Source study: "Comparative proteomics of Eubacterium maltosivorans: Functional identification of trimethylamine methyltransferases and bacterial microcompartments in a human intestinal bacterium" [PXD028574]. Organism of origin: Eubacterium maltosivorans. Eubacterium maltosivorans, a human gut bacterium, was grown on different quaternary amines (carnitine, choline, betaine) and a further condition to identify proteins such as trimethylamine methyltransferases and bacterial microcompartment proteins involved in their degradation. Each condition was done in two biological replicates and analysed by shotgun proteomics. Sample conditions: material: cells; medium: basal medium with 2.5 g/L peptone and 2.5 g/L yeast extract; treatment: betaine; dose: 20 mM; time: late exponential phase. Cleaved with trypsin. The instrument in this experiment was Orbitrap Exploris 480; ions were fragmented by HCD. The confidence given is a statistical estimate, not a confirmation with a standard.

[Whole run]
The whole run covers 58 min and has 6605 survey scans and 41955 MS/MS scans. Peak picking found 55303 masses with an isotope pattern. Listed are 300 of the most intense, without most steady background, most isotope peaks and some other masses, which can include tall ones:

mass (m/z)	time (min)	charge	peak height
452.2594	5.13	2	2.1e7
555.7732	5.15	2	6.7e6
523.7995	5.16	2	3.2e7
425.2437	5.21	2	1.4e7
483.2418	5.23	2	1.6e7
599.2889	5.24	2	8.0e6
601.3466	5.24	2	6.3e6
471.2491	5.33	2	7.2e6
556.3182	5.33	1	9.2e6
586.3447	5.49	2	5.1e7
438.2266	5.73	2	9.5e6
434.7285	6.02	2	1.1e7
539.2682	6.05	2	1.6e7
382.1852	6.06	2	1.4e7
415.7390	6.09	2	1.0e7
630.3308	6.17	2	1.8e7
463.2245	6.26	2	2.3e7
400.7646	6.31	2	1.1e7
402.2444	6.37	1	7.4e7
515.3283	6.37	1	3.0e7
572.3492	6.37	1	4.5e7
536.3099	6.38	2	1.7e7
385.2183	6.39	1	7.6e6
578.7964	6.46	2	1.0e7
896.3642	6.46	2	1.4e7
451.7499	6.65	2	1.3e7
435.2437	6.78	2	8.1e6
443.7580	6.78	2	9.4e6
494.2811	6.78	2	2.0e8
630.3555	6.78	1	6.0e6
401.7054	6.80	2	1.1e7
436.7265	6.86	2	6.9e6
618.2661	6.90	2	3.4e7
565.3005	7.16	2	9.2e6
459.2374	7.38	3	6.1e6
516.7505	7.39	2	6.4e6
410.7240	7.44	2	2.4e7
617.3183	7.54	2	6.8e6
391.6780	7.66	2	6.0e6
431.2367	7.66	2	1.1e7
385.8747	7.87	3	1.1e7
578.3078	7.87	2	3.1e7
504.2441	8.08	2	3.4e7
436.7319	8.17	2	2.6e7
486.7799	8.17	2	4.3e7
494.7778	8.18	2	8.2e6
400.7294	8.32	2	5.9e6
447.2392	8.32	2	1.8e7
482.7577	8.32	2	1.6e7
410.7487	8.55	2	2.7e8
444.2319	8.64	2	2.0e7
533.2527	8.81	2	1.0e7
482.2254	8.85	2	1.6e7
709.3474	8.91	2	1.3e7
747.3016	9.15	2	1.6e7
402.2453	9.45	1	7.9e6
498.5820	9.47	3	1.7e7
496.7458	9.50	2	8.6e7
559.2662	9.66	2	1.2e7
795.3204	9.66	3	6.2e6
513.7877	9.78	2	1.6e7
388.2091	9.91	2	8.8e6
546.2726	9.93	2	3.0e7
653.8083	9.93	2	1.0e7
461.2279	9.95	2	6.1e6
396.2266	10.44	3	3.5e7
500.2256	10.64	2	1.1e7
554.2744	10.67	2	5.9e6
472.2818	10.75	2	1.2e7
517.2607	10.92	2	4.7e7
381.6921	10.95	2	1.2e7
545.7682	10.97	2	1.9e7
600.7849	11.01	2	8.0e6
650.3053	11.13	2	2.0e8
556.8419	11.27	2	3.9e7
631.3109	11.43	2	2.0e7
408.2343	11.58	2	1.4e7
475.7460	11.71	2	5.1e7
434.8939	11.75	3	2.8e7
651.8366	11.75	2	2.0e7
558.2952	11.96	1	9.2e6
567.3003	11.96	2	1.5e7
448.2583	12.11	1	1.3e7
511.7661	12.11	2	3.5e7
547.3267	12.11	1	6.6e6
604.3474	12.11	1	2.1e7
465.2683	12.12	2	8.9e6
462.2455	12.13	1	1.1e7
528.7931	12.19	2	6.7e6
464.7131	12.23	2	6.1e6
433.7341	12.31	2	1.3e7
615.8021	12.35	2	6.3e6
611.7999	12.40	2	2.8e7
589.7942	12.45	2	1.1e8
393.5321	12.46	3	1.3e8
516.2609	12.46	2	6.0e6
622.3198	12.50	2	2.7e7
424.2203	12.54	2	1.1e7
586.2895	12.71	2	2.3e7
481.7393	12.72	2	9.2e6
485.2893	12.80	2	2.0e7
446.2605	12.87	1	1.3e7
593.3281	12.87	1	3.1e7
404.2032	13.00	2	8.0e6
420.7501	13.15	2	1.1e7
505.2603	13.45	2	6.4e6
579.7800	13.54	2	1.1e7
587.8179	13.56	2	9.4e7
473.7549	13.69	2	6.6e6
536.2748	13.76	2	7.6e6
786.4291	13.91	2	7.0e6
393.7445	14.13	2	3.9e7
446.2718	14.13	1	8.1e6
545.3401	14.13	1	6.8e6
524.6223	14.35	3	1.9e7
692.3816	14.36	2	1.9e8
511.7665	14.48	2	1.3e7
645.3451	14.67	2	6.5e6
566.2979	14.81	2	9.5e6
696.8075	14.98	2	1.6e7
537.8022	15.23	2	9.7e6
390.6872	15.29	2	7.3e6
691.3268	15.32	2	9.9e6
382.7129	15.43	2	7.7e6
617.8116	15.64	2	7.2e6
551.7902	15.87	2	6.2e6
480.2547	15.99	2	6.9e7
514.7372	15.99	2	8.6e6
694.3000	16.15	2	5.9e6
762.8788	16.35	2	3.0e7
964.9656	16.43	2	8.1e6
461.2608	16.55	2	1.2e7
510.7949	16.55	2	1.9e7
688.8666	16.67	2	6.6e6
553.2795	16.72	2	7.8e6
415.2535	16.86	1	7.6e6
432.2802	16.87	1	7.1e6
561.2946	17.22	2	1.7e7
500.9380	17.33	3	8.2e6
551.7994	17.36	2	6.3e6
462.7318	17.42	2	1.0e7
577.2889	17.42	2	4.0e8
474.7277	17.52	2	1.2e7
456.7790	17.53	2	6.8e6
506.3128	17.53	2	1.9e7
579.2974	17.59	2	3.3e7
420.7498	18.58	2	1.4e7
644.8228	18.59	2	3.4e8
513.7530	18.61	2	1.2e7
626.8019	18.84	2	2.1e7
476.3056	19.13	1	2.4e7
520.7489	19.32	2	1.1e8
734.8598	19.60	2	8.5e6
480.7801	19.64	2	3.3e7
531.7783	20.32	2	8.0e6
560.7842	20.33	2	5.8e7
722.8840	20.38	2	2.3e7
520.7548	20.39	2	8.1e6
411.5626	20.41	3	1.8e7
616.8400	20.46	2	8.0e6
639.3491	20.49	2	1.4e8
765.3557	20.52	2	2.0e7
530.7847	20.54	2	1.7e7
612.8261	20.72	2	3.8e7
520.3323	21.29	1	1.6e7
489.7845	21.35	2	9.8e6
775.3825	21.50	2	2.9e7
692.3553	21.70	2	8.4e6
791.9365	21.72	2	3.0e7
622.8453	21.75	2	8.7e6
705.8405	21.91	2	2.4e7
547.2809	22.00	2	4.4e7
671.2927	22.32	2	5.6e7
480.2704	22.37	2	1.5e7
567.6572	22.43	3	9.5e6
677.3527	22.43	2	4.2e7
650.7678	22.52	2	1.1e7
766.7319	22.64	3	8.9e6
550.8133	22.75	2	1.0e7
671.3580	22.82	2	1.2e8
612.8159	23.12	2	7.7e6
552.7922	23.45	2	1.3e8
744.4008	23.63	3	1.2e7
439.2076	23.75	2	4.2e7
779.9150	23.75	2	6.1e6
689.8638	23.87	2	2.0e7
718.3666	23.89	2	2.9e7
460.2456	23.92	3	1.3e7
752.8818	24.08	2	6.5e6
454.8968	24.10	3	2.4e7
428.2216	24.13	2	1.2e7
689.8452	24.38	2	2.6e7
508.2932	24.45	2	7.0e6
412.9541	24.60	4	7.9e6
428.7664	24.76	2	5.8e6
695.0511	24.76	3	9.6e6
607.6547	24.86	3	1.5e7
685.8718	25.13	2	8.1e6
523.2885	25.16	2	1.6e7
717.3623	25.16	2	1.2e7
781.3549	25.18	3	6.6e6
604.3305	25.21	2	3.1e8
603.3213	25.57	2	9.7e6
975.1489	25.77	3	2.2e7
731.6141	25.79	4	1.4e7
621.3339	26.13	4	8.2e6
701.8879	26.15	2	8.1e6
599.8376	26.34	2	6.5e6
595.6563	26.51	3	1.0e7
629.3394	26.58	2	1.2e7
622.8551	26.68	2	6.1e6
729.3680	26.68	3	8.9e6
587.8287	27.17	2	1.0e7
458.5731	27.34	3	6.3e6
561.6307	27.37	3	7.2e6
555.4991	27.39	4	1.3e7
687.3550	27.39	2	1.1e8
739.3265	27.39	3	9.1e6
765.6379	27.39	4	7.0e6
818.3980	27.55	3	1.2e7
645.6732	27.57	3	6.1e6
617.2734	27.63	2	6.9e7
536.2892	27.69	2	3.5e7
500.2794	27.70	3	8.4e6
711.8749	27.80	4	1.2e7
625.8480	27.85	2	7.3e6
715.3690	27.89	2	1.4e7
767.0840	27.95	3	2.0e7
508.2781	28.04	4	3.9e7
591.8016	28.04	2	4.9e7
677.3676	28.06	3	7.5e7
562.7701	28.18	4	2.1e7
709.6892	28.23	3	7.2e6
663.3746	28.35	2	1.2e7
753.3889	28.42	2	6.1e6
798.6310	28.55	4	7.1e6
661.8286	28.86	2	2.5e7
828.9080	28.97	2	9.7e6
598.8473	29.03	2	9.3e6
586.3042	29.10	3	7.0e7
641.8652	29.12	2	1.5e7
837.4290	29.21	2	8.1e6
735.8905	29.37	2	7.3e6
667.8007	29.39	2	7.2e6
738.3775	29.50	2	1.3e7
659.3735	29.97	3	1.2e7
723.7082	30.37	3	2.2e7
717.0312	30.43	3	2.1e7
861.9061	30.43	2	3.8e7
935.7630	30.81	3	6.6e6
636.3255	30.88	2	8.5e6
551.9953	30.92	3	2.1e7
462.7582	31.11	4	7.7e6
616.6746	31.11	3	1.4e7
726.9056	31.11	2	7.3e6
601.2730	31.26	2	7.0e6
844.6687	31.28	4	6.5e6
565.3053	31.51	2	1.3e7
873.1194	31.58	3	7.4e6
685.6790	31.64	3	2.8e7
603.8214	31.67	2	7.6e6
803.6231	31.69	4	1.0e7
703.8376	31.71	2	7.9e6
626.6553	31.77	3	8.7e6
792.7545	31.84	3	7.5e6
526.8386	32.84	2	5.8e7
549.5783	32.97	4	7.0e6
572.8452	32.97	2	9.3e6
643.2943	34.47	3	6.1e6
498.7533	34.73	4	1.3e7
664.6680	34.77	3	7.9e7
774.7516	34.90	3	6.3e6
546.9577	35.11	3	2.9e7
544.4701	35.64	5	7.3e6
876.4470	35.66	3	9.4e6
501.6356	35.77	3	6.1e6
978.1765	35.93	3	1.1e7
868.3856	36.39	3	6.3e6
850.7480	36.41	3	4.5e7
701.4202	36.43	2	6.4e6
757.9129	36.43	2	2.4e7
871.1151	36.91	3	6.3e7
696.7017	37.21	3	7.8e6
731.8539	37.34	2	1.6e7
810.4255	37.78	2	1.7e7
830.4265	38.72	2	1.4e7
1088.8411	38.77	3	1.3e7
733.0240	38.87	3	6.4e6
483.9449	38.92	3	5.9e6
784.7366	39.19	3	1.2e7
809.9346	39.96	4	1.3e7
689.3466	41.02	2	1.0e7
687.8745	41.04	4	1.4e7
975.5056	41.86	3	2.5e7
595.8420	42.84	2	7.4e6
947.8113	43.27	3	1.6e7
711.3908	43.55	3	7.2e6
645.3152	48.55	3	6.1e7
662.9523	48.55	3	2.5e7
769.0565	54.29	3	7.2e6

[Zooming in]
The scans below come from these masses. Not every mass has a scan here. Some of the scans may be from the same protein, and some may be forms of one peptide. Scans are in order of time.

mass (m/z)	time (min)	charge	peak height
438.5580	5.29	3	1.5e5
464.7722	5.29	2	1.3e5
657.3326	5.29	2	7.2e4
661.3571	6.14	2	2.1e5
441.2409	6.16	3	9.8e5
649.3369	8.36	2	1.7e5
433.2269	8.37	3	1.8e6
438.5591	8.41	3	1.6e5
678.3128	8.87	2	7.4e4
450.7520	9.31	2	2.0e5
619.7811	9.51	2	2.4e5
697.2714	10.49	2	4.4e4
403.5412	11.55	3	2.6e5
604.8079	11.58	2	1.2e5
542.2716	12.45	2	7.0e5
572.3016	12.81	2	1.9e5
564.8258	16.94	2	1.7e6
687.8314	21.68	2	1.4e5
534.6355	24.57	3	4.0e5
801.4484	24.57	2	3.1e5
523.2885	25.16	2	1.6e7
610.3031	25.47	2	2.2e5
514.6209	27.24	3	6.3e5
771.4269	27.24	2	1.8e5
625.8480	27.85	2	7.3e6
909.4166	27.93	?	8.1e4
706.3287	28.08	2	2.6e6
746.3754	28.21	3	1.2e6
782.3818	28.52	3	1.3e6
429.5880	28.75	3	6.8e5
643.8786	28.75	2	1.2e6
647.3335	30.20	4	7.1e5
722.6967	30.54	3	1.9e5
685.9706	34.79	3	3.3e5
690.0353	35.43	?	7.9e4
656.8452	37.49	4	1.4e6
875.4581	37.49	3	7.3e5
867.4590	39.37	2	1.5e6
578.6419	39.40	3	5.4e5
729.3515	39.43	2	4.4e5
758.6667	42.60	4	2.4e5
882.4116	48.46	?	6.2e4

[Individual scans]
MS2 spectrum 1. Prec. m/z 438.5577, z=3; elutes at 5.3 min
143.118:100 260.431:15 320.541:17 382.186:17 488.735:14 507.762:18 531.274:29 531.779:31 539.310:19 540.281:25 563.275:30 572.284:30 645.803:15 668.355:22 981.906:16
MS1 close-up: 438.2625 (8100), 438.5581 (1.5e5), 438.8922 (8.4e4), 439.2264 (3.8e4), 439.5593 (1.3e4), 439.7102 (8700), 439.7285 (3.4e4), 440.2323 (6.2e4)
Marked peaks: {"539.31": "y4", "668.36": "y5", "507.76": "y8^2", "572.28": "y9^2", "540.28": "y9-64^2", "563.28": "y9-18^2", "143.12": "a2"}
Candidate peptides: {"GIEM[Oxidation]AKEHINR": "90%"}

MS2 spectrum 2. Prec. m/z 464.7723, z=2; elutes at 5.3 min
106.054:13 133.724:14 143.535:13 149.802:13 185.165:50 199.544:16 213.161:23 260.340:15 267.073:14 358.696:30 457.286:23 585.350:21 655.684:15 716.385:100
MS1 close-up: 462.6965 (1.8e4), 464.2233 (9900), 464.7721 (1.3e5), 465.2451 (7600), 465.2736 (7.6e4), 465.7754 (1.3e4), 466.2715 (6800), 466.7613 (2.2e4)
Marked peaks: {"457.29": "y4", "585.35": "y5", "716.39": "y6", "358.70": "y6^2", "213.16": "b2", "185.17": "a2"}
Candidate peptides: {"IVMQGRPK": "90%"}

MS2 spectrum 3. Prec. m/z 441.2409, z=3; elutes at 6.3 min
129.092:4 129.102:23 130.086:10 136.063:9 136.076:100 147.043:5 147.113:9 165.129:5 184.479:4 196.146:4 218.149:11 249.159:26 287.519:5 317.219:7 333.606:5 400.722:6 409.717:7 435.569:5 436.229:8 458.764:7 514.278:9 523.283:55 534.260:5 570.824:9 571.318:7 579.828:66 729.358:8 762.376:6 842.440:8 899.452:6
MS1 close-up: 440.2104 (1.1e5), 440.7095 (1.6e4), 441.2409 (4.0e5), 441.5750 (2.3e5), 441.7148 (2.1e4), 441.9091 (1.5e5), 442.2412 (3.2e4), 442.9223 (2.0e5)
Marked peaks: {"147.11": "y1", "218.15": "y2", "317.22": "y3", "458.76": "y8^2", "523.28": "y9^2", "579.83": "y10^2", "762.38": "b6", "129.10": "y1-18", "130.09": "y1-17", "514.28": "y9-18^2", "570.82": "y10-18^2", "571.32": "y10-17^2", "249.16": "a2", "435.57": "parent-17^3", "136.08": "Y immonium"}
Candidate peptides: {"YLERAEKDVAK": "99%"}

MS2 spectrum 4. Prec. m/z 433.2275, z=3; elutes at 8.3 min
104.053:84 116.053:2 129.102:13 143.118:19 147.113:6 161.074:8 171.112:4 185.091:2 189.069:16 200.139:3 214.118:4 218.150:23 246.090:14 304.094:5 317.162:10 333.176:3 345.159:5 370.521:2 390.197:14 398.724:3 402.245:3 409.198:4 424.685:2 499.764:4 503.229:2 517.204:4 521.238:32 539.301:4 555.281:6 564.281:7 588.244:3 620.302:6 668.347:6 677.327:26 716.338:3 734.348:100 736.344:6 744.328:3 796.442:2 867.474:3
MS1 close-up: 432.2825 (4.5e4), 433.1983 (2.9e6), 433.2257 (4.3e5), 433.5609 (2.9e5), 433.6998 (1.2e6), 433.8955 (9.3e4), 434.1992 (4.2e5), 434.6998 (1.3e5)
Compared with scan 1, this peptide measures about 15.99 Da lighter. The peaks in common include scan 1's y4 and y5. Moved by the same mass, divided by the ion's charge: scan 1's y8^2 to 499.76, y9^2 to 564.28.
Marked peaks: {"402.25": "y3", "539.30": "y4", "668.35": "y5", "796.44": "y6", "398.72": "y6^2", "867.47": "y7", "499.76": "y8^2", "564.28": "y9^2", "171.11": "b2", "555.28": "y9-18^2", "143.12": "a2", "104.05": "M immonium"}
Candidate peptides: {"GIEMAKEHINR": "99%"}
Another precursor seems to contribute: MGGVMGDAK (2+, m/z 433.20): y1 147.11, b2 189.07, y2 218.15, b3 246.09, y3 333.18, b4 345.16, y4 390.20, y5 521.24, y6 620.30, y7 677.33, y8 734.35

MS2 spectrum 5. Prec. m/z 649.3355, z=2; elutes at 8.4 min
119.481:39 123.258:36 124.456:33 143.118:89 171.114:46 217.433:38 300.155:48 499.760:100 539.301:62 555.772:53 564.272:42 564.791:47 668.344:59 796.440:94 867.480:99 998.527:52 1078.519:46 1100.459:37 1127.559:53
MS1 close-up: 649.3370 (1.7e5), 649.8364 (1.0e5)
Same neutral mass as scan 4, in a different charge state and at about the same time. Shared peaks include scan 4's b2, y4, y5, y6, y7 and y8^2.
Marked peaks: {"539.30": "y4", "668.34": "y5", "796.44": "y6", "867.48": "y7", "998.53": "y8", "499.76": "y8^2", "1127.56": "y9", "171.11": "b2", "300.16": "b3", "555.77": "y9-17^2", "143.12": "a2"}
Candidate peptides: {"GIEMAKEHINR": "99%"}

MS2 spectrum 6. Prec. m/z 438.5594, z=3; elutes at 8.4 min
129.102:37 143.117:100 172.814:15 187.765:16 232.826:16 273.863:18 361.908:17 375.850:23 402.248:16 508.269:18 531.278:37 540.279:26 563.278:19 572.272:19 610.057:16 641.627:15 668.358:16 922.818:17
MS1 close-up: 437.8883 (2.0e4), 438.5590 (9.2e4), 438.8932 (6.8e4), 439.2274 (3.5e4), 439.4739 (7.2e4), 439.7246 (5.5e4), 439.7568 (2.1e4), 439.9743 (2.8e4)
Against scan 4, the neutral mass is about 16.00 Da heavier. The peaks in common include scan 4's y3 and y5. Shifted by that mass, divided by the ion's charge: that scan's y9^2 to 572.27.
Marked peaks: {"402.25": "y3", "668.36": "y5", "572.27": "y9^2", "563.28": "y9-18^2", "143.12": "a2"}
Candidate peptides: {"GIEM[Oxidation]AKEHINR": "90%"}

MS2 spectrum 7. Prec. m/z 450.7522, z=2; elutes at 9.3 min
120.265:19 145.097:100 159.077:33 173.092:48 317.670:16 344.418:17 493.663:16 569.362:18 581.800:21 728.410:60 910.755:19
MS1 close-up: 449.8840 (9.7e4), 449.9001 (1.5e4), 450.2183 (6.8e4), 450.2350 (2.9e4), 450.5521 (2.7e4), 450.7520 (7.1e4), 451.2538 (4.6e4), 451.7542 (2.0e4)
Marked peaks: {"728.41": "y6", "173.09": "b2", "145.10": "a2", "159.08": "internal-AS"}
Candidate peptides: {"TASMLLHK": "60%", "something else": "40%"}

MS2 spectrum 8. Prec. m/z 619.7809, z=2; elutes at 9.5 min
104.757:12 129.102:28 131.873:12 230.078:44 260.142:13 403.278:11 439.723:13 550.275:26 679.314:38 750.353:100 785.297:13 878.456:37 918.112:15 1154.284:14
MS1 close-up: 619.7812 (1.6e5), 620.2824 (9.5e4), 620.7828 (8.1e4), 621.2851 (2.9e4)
Marked peaks: {"550.28": "y5", "679.31": "y6", "750.35": "y7", "878.46": "y8", "439.72": "y8^2", "230.08": "b2", "260.14": "internal-MK"}
Candidate peptides: {"DNMKAEFGGNR": "99%"}

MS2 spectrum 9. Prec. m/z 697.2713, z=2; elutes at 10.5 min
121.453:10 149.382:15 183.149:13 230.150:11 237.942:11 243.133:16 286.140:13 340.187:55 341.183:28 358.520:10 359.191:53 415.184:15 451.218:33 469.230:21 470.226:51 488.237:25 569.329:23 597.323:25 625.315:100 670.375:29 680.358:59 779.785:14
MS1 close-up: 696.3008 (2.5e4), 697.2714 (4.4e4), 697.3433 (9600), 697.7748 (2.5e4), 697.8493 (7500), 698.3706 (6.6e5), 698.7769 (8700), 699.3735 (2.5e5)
Marked peaks: nothing assigned
Candidate peptides: unassigned

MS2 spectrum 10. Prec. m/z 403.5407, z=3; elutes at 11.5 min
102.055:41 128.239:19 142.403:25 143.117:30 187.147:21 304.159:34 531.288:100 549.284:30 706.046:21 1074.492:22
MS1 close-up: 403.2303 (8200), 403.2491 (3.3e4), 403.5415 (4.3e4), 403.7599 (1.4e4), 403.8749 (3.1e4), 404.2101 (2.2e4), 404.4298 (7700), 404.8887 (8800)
Marked peaks: {"304.16": "y2", "531.29": "y5", "549.28": "b5", "102.06": "E immonium"}
Candidate peptides: {"KFMAAEGGIER": "90%"}

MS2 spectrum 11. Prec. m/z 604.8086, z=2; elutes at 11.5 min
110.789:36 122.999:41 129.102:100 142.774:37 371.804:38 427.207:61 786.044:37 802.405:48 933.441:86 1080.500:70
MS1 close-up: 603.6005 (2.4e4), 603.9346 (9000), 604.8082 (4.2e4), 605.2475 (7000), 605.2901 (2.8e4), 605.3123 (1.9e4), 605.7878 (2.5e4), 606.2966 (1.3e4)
Marked peaks: {"802.41": "y8", "933.44": "y9", "1080.50": "y10"}
Candidate peptides: {"KFMAAEGGIER": "90%"}

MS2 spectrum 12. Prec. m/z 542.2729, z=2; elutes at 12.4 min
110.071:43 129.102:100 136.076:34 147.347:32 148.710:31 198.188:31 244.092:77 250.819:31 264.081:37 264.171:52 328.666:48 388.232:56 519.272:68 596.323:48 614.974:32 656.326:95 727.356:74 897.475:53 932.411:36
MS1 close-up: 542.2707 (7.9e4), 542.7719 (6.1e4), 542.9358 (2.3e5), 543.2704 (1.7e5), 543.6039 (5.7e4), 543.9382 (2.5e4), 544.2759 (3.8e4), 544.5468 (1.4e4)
Marked peaks: {"388.23": "y4", "519.27": "y5", "656.33": "y6", "328.67": "y6^2", "727.36": "y7", "897.48": "y9", "244.09": "b3", "110.07": "H immonium"}
Candidate peptides: {"DAGLAHMGVGR": "99%"}

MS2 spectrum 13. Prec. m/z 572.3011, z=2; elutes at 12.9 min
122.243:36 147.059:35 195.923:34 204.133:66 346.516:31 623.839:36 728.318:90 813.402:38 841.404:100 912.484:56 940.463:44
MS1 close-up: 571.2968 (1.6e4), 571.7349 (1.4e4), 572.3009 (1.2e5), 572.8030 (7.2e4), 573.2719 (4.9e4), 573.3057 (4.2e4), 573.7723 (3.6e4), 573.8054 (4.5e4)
Marked peaks: {"204.13": "y2", "728.32": "b5", "841.40": "b6", "940.46": "b7", "813.40": "a6"}
Candidate peptides: {"RYYAC[Propionamide]IVGK": "35%", "something else": "65%"}

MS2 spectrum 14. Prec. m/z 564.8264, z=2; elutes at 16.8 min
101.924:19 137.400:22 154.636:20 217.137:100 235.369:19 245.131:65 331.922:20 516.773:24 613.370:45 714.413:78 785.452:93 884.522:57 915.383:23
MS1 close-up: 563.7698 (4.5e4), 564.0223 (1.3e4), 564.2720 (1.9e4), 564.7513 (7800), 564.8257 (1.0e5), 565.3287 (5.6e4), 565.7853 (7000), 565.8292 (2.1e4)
Marked peaks: {"613.37": "y7", "714.41": "y8", "785.45": "y9", "884.52": "y10", "245.13": "b2", "217.14": "a2"}
Candidate peptides: {"MLVATGGPGVVK": "90%"}

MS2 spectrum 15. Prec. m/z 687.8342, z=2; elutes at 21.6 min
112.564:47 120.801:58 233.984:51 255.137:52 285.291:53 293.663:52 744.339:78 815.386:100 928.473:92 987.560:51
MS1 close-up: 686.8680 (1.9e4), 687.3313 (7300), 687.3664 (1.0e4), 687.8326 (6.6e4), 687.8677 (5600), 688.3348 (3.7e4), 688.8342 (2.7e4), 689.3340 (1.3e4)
Marked peaks: {"744.34": "y6", "815.39": "y7", "928.47": "y8"}
Candidate peptides: {"MTDVLAVEPEDR": "90%"}

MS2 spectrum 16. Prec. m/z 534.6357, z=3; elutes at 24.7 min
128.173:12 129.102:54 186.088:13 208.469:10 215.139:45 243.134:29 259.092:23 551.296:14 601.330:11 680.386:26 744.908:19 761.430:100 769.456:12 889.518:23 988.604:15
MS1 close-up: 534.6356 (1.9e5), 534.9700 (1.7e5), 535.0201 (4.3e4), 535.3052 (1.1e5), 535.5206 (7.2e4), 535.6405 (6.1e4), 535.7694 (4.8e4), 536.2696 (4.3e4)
Marked peaks: {"551.30": "y4", "761.43": "y6", "889.52": "y7", "988.60": "y8", "680.39": "y11^2", "744.91": "y12^2", "243.13": "b2", "215.14": "a2", "259.09": "internal-EE"}
Candidate peptides: {"LEEELVKPIYNVR": "99%"}

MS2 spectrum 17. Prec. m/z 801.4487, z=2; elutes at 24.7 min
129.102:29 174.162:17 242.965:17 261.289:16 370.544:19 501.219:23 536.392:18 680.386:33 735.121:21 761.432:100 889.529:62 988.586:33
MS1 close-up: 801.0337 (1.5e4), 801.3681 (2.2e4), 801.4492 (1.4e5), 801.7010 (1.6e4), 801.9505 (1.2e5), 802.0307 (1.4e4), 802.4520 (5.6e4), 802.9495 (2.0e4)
Same neutral mass as scan 16, in a different charge state and at about the same time. Recurring here: scan 16's y6, y7, y8 and y11^2.
Marked peaks: {"761.43": "y6", "889.53": "y7", "988.59": "y8", "680.39": "y11^2", "501.22": "b4"}
Candidate peptides: {"LEEELVKPIYNVR": "90%"}

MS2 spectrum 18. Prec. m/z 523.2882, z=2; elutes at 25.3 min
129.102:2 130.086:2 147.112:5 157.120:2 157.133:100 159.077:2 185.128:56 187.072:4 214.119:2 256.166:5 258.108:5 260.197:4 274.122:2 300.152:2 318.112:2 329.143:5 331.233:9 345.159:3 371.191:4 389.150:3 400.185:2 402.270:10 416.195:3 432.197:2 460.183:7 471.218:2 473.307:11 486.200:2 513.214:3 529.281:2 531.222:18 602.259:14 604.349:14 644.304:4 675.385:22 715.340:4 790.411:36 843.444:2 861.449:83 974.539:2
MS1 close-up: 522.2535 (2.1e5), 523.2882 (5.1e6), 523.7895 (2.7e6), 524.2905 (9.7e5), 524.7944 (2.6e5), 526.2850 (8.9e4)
Marked peaks: {"147.11": "y1", "260.20": "y2", "331.23": "y3", "402.27": "y4", "473.31": "y5", "604.35": "y6", "675.39": "y7", "790.41": "y8", "861.45": "y9", "974.54": "y10", "185.13": "b2", "256.17": "b3", "371.19": "b4", "644.30": "b7", "715.34": "b8", "129.10": "y1-18", "130.09": "y1-17", "843.44": "y9-18", "157.13": "a2", "159.08": "internal-AD-28", "187.07": "internal-AD", "214.12": "internal-AAA", "258.11": "internal-ADA", "274.12": "internal-AMA", "300.15": "internal-LAD", "318.11": "internal-DAM", "345.16": "internal-AMAA", "389.15": "internal-ADAM"}
Candidate peptides: {"ALADAMAAAIK": "99%"}

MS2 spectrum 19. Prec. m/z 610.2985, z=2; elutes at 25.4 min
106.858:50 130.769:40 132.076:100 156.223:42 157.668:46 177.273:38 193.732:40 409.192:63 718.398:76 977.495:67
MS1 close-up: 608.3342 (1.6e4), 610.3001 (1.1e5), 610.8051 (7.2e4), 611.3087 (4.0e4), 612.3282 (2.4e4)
Marked peaks: {"409.19": "y3", "718.40": "y6", "977.50": "y9"}
Candidate peptides: {"NQGAMPLVMMK": "90%"}

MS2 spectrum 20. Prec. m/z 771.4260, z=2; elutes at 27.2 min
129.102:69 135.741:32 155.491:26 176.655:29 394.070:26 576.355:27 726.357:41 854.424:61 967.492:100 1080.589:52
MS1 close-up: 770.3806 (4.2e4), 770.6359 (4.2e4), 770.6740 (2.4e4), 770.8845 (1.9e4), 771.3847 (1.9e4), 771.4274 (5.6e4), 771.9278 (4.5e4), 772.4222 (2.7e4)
Marked peaks: {"726.36": "y6", "854.42": "y8", "967.49": "y9", "1080.59": "y10"}
Candidate peptides: {"YKGLILGAPAYYGR": "85%", "something else": "15%"}

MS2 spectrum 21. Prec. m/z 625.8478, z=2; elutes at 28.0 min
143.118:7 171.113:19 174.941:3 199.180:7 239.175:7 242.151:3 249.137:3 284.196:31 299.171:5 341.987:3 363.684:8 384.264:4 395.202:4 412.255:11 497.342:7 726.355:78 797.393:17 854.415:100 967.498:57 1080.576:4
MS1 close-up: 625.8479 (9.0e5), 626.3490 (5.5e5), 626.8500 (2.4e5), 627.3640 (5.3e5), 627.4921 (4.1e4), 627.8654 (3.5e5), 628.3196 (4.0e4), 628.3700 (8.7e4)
Relative to scan 20, the neutral mass is about 291.16 Da lighter. Recurring here: scan 20's y6, y8, y9 and y10.
Marked peaks: {"395.20": "y3", "726.36": "y6", "363.68": "y6^2", "797.39": "y7", "854.42": "y8", "967.50": "y9", "1080.58": "y10", "171.11": "b2", "284.20": "b3", "143.12": "a2", "242.15": "internal-LGA"}
Candidate peptides: {"GLILGAPAYYGR": "99%"}

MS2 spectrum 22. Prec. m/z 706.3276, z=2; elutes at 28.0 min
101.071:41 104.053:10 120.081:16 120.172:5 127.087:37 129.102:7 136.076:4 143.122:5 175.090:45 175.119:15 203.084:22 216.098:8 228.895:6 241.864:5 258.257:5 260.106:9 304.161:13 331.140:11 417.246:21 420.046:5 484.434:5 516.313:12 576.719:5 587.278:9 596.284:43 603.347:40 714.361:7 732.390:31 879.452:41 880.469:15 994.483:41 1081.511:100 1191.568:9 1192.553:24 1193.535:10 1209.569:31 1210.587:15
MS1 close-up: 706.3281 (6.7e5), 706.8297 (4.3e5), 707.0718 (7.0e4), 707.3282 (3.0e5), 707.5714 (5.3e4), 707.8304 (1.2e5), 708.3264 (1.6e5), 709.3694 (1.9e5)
Marked peaks: {"175.12": "y1", "304.16": "y2", "417.25": "y3", "516.31": "y4", "603.35": "y5", "732.39": "y6", "879.45": "y7", "994.48": "y8", "1081.51": "y9", "1209.57": "y10", "203.08": "b2", "331.14": "b3", "1191.57": "y10-18", "1192.55": "y10-17", "596.28": "y10-18^2", "175.09": "a2", "216.10": "internal-QS", "260.11": "internal-MQ", "101.07": "Q immonium", "104.05": "M immonium", "120.08": "F immonium"}
Candidate peptides: {"AMQSDFESVLER": "99%"}

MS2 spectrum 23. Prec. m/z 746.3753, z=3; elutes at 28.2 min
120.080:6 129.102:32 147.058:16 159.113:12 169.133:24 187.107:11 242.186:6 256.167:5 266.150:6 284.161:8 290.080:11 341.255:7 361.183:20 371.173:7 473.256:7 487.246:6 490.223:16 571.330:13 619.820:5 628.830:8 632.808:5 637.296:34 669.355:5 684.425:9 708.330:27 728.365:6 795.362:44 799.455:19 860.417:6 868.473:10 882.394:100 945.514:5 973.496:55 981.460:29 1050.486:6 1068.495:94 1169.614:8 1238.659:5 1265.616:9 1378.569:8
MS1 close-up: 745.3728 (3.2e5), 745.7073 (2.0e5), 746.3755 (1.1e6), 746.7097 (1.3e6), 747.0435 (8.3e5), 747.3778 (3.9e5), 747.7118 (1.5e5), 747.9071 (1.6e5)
Marked peaks: {"361.18": "y3", "490.22": "y4", "637.30": "y5", "708.33": "y6", "795.36": "y7", "882.39": "y8", "981.46": "y9", "1068.50": "y10", "632.81": "y12^2", "242.19": "b2", "341.26": "b3", "684.43": "b6", "799.46": "b7", "973.50": "b8", "1169.61": "b10", "628.83": "b11^2", "1050.49": "y10-18", "619.82": "b11-18^2", "669.36": "b12-18^2", "159.11": "internal-VS-28", "187.11": "internal-VS", "266.15": "internal-PVS-18", "284.16": "internal-PVS", "290.08": "internal-DC[Propionamide]", "371.17": "internal-C[Propionamide]PV", "120.08": "F immonium"}
Candidate peptides: {"IKVTEIDC[Propionamide]PVSVSSAFEGER": "90%"}

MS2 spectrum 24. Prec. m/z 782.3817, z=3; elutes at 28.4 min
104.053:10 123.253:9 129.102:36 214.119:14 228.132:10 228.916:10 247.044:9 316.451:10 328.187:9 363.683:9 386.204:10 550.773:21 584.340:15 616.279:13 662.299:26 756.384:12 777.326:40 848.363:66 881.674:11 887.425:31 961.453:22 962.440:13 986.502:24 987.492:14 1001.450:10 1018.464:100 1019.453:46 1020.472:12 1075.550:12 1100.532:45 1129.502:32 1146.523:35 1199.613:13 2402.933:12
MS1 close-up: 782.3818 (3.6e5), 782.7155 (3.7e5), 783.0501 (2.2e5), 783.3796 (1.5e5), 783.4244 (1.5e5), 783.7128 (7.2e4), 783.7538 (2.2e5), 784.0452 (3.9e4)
Marked peaks: {"662.30": "y6", "777.33": "y7", "848.36": "y8", "961.45": "y9", "1018.46": "y10", "1146.52": "y11", "386.20": "b4", "584.34": "b6", "756.38": "b8", "887.43": "b9", "986.50": "b10", "1100.53": "b11", "550.77": "b11^2", "1199.61": "b12", "129.10": "y1-18", "1001.45": "y10-17", "1129.50": "y11-17", "214.12": "internal-VN", "228.13": "internal-VQ", "104.05": "M immonium"}
Candidate peptides: {"AKADVVGDMVNVQGLADAEDEAK": "99%"}

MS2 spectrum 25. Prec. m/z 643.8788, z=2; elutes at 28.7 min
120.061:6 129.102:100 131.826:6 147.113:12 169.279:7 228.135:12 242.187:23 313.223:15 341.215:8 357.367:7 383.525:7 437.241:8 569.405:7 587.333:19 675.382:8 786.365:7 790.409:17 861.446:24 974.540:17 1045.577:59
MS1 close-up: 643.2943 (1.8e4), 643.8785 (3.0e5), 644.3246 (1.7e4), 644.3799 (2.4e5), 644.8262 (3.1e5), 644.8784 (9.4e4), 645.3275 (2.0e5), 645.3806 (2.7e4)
Relative to scan 18, the neutral mass is about 241.18 Da heavier. Recurring here: scan 18's y1, y7, y8, y9 and y10.
Marked peaks: {"147.11": "y1", "675.38": "y7", "790.41": "y8", "861.45": "y9", "974.54": "y10", "1045.58": "y11", "587.33": "y12^2", "242.19": "b2", "313.22": "b3", "129.10": "y1-18"}
Candidate peptides: {"LKALADAMAAAIK": "99%"}

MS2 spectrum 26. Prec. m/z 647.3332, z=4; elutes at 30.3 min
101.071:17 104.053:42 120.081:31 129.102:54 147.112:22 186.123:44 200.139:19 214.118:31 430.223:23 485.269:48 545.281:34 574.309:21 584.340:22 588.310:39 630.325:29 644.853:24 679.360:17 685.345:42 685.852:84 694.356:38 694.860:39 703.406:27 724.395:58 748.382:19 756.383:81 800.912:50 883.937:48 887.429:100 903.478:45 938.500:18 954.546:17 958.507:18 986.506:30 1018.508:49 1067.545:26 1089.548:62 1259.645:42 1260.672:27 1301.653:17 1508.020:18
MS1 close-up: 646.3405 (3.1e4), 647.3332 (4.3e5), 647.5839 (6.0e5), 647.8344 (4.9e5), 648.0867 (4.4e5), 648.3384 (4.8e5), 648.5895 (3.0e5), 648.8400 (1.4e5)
Against scan 24, this peptide measures about 241.18 Da heavier. Recurring here: that scan's b6, b8, b9 and b10. Moved by the same mass: that scan's y6 to 903.48 (y8 here), y7 to 1018.51 (y9 here), y8 to 1089.55 (y10 here), y10 to 1259.65 (y12 here).
Marked peaks: {"147.11": "y1", "703.41": "y6", "903.48": "y8", "1018.51": "y9", "1089.55": "y10", "545.28": "y10^2", "1259.65": "y12", "630.33": "y12^2", "694.36": "y13^2", "800.91": "y15^2", "200.14": "b2", "485.27": "b5", "584.34": "b6", "756.38": "b8", "887.43": "b9", "986.51": "b10", "129.10": "y1-18", "685.35": "y13-18^2", "685.85": "y13-17^2", "958.51": "a10", "186.12": "internal-VN-28", "214.12": "internal-VN", "101.07": "Q immonium", "104.05": "M immonium", "694.86": "y13^2 13C"}
Candidate peptides: {"AKADVVGDMVNVQGLADAEDEAKLK": "99%"}

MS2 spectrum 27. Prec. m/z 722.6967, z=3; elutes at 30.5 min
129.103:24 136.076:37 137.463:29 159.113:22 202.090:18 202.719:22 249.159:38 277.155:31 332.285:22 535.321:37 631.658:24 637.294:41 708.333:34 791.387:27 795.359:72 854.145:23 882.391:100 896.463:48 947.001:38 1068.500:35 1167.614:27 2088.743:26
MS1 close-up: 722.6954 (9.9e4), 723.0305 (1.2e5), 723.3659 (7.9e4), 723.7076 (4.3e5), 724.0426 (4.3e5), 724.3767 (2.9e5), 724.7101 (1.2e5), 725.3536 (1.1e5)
Compared with scan 23, this peptide measures about 71.04 Da lighter. The peaks in common include that scan's y5, y6, y7, y8 and y10.
Marked peaks: {"637.29": "y5", "708.33": "y6", "795.36": "y7", "882.39": "y8", "1068.50": "y10", "1167.61": "b11-18"}
Candidate peptides: {"IKVTEIDCPVSVSSAFEGER": "90%"}

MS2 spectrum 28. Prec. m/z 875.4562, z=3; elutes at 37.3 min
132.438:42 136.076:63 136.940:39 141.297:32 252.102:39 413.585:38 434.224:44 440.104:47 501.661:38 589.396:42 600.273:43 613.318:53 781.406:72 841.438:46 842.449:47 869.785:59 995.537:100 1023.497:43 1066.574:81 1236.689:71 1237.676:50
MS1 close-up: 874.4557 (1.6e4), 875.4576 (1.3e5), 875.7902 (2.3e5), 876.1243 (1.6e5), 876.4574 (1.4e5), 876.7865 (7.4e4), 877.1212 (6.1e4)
Marked peaks: {"434.22": "y4", "781.41": "y7", "995.54": "y9", "1066.57": "y10", "1236.69": "y12", "600.27": "b6", "869.79": "parent-17^3", "136.08": "Y immonium"}
Candidate peptides: {"GRDAEAKLPDTAYGLATIYAITGEK": "90%"}

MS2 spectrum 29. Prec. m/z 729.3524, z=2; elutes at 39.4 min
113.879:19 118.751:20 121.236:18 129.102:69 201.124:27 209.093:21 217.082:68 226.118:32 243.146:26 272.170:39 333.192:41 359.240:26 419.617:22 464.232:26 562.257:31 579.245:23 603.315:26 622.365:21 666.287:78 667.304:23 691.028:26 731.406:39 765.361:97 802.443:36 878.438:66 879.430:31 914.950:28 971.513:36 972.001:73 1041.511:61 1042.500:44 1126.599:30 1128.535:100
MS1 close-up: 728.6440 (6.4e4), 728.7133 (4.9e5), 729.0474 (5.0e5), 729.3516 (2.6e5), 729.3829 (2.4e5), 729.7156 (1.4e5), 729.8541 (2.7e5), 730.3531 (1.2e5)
Marked peaks: {"333.19": "y2", "464.23": "y3", "666.29": "y5", "765.36": "y6", "878.44": "y7", "1041.51": "y8", "1128.54": "y9", "217.08": "b2", "879.43": "b8", "129.10": "y1-18", "562.26": "b5-18", "201.12": "internal-IS"}
Candidate peptides: {"TDISYIVSDMWK": "99%"}

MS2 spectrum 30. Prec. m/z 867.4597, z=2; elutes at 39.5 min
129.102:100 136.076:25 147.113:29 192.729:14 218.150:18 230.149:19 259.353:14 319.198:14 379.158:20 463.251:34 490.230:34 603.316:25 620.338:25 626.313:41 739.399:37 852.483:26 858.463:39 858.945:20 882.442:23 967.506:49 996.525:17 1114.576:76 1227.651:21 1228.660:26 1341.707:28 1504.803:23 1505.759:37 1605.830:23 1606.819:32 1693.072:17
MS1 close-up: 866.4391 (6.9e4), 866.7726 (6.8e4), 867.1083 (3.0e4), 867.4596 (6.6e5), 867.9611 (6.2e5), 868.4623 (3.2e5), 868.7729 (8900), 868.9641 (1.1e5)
Marked peaks: {"147.11": "y1", "218.15": "y2", "319.20": "y3", "463.25": "y5", "626.31": "y6", "739.40": "y7", "852.48": "y8", "967.51": "y9", "1114.58": "y10", "1227.65": "y11", "1341.71": "y12", "1605.83": "y14", "230.15": "b2", "620.34": "b5", "882.44": "b7", "129.10": "y1-18", "490.23": "b4-17", "603.32": "b5-17", "858.46": "parent-18^2", "858.95": "parent-17^2", "379.16": "internal-TYN", "136.08": "Y immonium", "1228.66": "y11 13C", "1606.82": "y14 13C"}
Candidate peptides: {"KTYNLFDIIYSGTAK": "99%"}

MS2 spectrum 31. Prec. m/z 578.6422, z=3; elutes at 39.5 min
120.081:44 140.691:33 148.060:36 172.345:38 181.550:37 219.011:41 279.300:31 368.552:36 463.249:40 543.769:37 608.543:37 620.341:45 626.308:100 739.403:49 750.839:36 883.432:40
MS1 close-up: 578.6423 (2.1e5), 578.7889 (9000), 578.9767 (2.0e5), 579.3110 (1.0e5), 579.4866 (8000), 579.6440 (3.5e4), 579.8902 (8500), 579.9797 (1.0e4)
The same neutral mass as scan 30, in a different charge state and at about the same time. The peaks in common include scan 30's b5, y5, y6 and y7.
Marked peaks: {"463.25": "y5", "626.31": "y6", "739.40": "y7", "620.34": "b5", "120.08": "F immonium"}
Candidate peptides: {"KTYNLFDIIYSGTAK": "90%"}

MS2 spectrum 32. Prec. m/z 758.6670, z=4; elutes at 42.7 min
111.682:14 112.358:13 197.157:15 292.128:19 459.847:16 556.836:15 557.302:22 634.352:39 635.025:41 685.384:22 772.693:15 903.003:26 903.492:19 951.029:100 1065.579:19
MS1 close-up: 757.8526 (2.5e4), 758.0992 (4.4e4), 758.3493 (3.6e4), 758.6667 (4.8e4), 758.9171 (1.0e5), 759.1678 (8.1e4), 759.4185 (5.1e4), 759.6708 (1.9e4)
Marked peaks: {"685.38": "y6", "1065.58": "y9", "951.03": "y18^2", "634.35": "y18^3", "292.13": "b3", "903.49": "b9", "557.30": "b6-18"}
Candidate peptides: {"SFGVALVTQDIPGVAVIIGEHKDPEQLAK": "60%", "something else": "40%"}

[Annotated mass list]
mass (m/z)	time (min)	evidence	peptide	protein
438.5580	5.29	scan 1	GIEM[Oxidation]AKEHINR	cdhC
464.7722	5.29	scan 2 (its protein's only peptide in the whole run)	IVMQGRPK	Energy-coupling factor transporter ATPase (A0A4P9CD29) (rests on one peptide)
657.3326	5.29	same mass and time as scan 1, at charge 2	GIEM[Oxidation]AKEHINR	cdhC
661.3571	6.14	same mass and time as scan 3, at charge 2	YLERAEKDVAK	cdhC
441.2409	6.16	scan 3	YLERAEKDVAK	cdhC
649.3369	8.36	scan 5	GIEMAKEHINR	cdhC
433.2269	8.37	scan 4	GIEMAKEHINR	cdhC
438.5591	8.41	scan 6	GIEM[Oxidation]AKEHINR	cdhC
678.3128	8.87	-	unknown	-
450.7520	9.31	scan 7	TASMLLHK (uncertain)	Peptidase S58 family protein (A0A2A5T8F0), if the peptide is right
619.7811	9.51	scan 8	DNMKAEFGGNR	cdhC
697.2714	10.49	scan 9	unknown	-
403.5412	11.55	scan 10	KFMAAEGGIER	cdhC
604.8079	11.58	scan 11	KFMAAEGGIER	cdhC
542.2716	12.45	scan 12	DAGLAHMGVGR	ftsZ
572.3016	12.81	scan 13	RYYAC[Propionamide]IVGK (only a guess)	FprA family A-type flavoprotein (A0A4P9C991), if the peptide is right
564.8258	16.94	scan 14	MLVATGGPGVVK	Aldehyde dehydrogenase EutE (A0A4P9CFU1)
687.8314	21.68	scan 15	MTDVLAVEPEDR	Amino acid-binding protein (A0A4P9C5E1)
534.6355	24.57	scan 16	LEEELVKPIYNVR	cdhC
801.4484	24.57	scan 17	LEEELVKPIYNVR	cdhC
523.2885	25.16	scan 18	ALADAMAAAIK	FprA family A-type flavoprotein (A0A4P9C991)
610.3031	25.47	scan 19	NQGAMPLVMMK	Amino acid-binding protein (A0A4P9C5E1)
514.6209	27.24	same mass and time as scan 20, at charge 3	YKGLILGAPAYYGR	FprA family A-type flavoprotein (A0A4P9C991)
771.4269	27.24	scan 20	YKGLILGAPAYYGR	FprA family A-type flavoprotein (A0A4P9C991)
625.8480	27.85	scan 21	GLILGAPAYYGR	FprA family A-type flavoprotein (A0A4P9C991)
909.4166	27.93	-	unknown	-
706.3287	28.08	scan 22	AMQSDFESVLER	cdhC
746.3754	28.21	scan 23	IKVTEIDC[Propionamide]PVSVSSAFEGER	cdhC
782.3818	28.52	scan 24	AKADVVGDMVNVQGLADAEDEAK	FprA family A-type flavoprotein (A0A4P9C991)
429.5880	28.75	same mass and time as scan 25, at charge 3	LKALADAMAAAIK	FprA family A-type flavoprotein (A0A4P9C991)
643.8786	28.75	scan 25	LKALADAMAAAIK	FprA family A-type flavoprotein (A0A4P9C991)
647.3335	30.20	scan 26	AKADVVGDMVNVQGLADAEDEAKLK	FprA family A-type flavoprotein (A0A4P9C991)
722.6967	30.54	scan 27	IKVTEIDCPVSVSSAFEGER	cdhC
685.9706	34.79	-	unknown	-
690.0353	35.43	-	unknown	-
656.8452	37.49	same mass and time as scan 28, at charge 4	GRDAEAKLPDTAYGLATIYAITGEK	cdhC
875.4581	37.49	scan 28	GRDAEAKLPDTAYGLATIYAITGEK	cdhC
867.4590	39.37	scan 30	KTYNLFDIIYSGTAK	cdhC
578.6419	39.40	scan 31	KTYNLFDIIYSGTAK	cdhC
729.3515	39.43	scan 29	TDISYIVSDMWK	FprA family A-type flavoprotein (A0A4P9C991)
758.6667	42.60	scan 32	SFGVALVTQDIPGVAVIIGEHKDPEQLAK (uncertain)	cdhC, if the peptide is right
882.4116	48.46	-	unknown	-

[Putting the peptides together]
- Scans 1, 3, 4, 5, 6, 8, 10, 11, 16, 17, 22, 23, 27, 28, 30 and 31: 9 peptides of CO-methylating acetyl-CoA synthase (cdhC, A0A4P9CC37). These scans cover residues 4-29, 35-59, 69-79, 294-313, 317-327, 379-390, 462-474 and 642-652 of its 715 residues. Scan 32 may belong here too.
- Scans 15 and 19: 2 peptides of Amino acid-binding protein (CPZ25_004275, A0A4P9C5E1). These scans cover residues 68-79 and 107-117 of its 145 residues.
- Scans 18, 20, 21, 24, 25, 26 and 29: 7 peptides of FprA family A-type flavoprotein (CPZ25_007960, A0A4P9C991). These scans cover residues 290-315 and 360-395 of its 395 residues. Scan 13 may belong here too.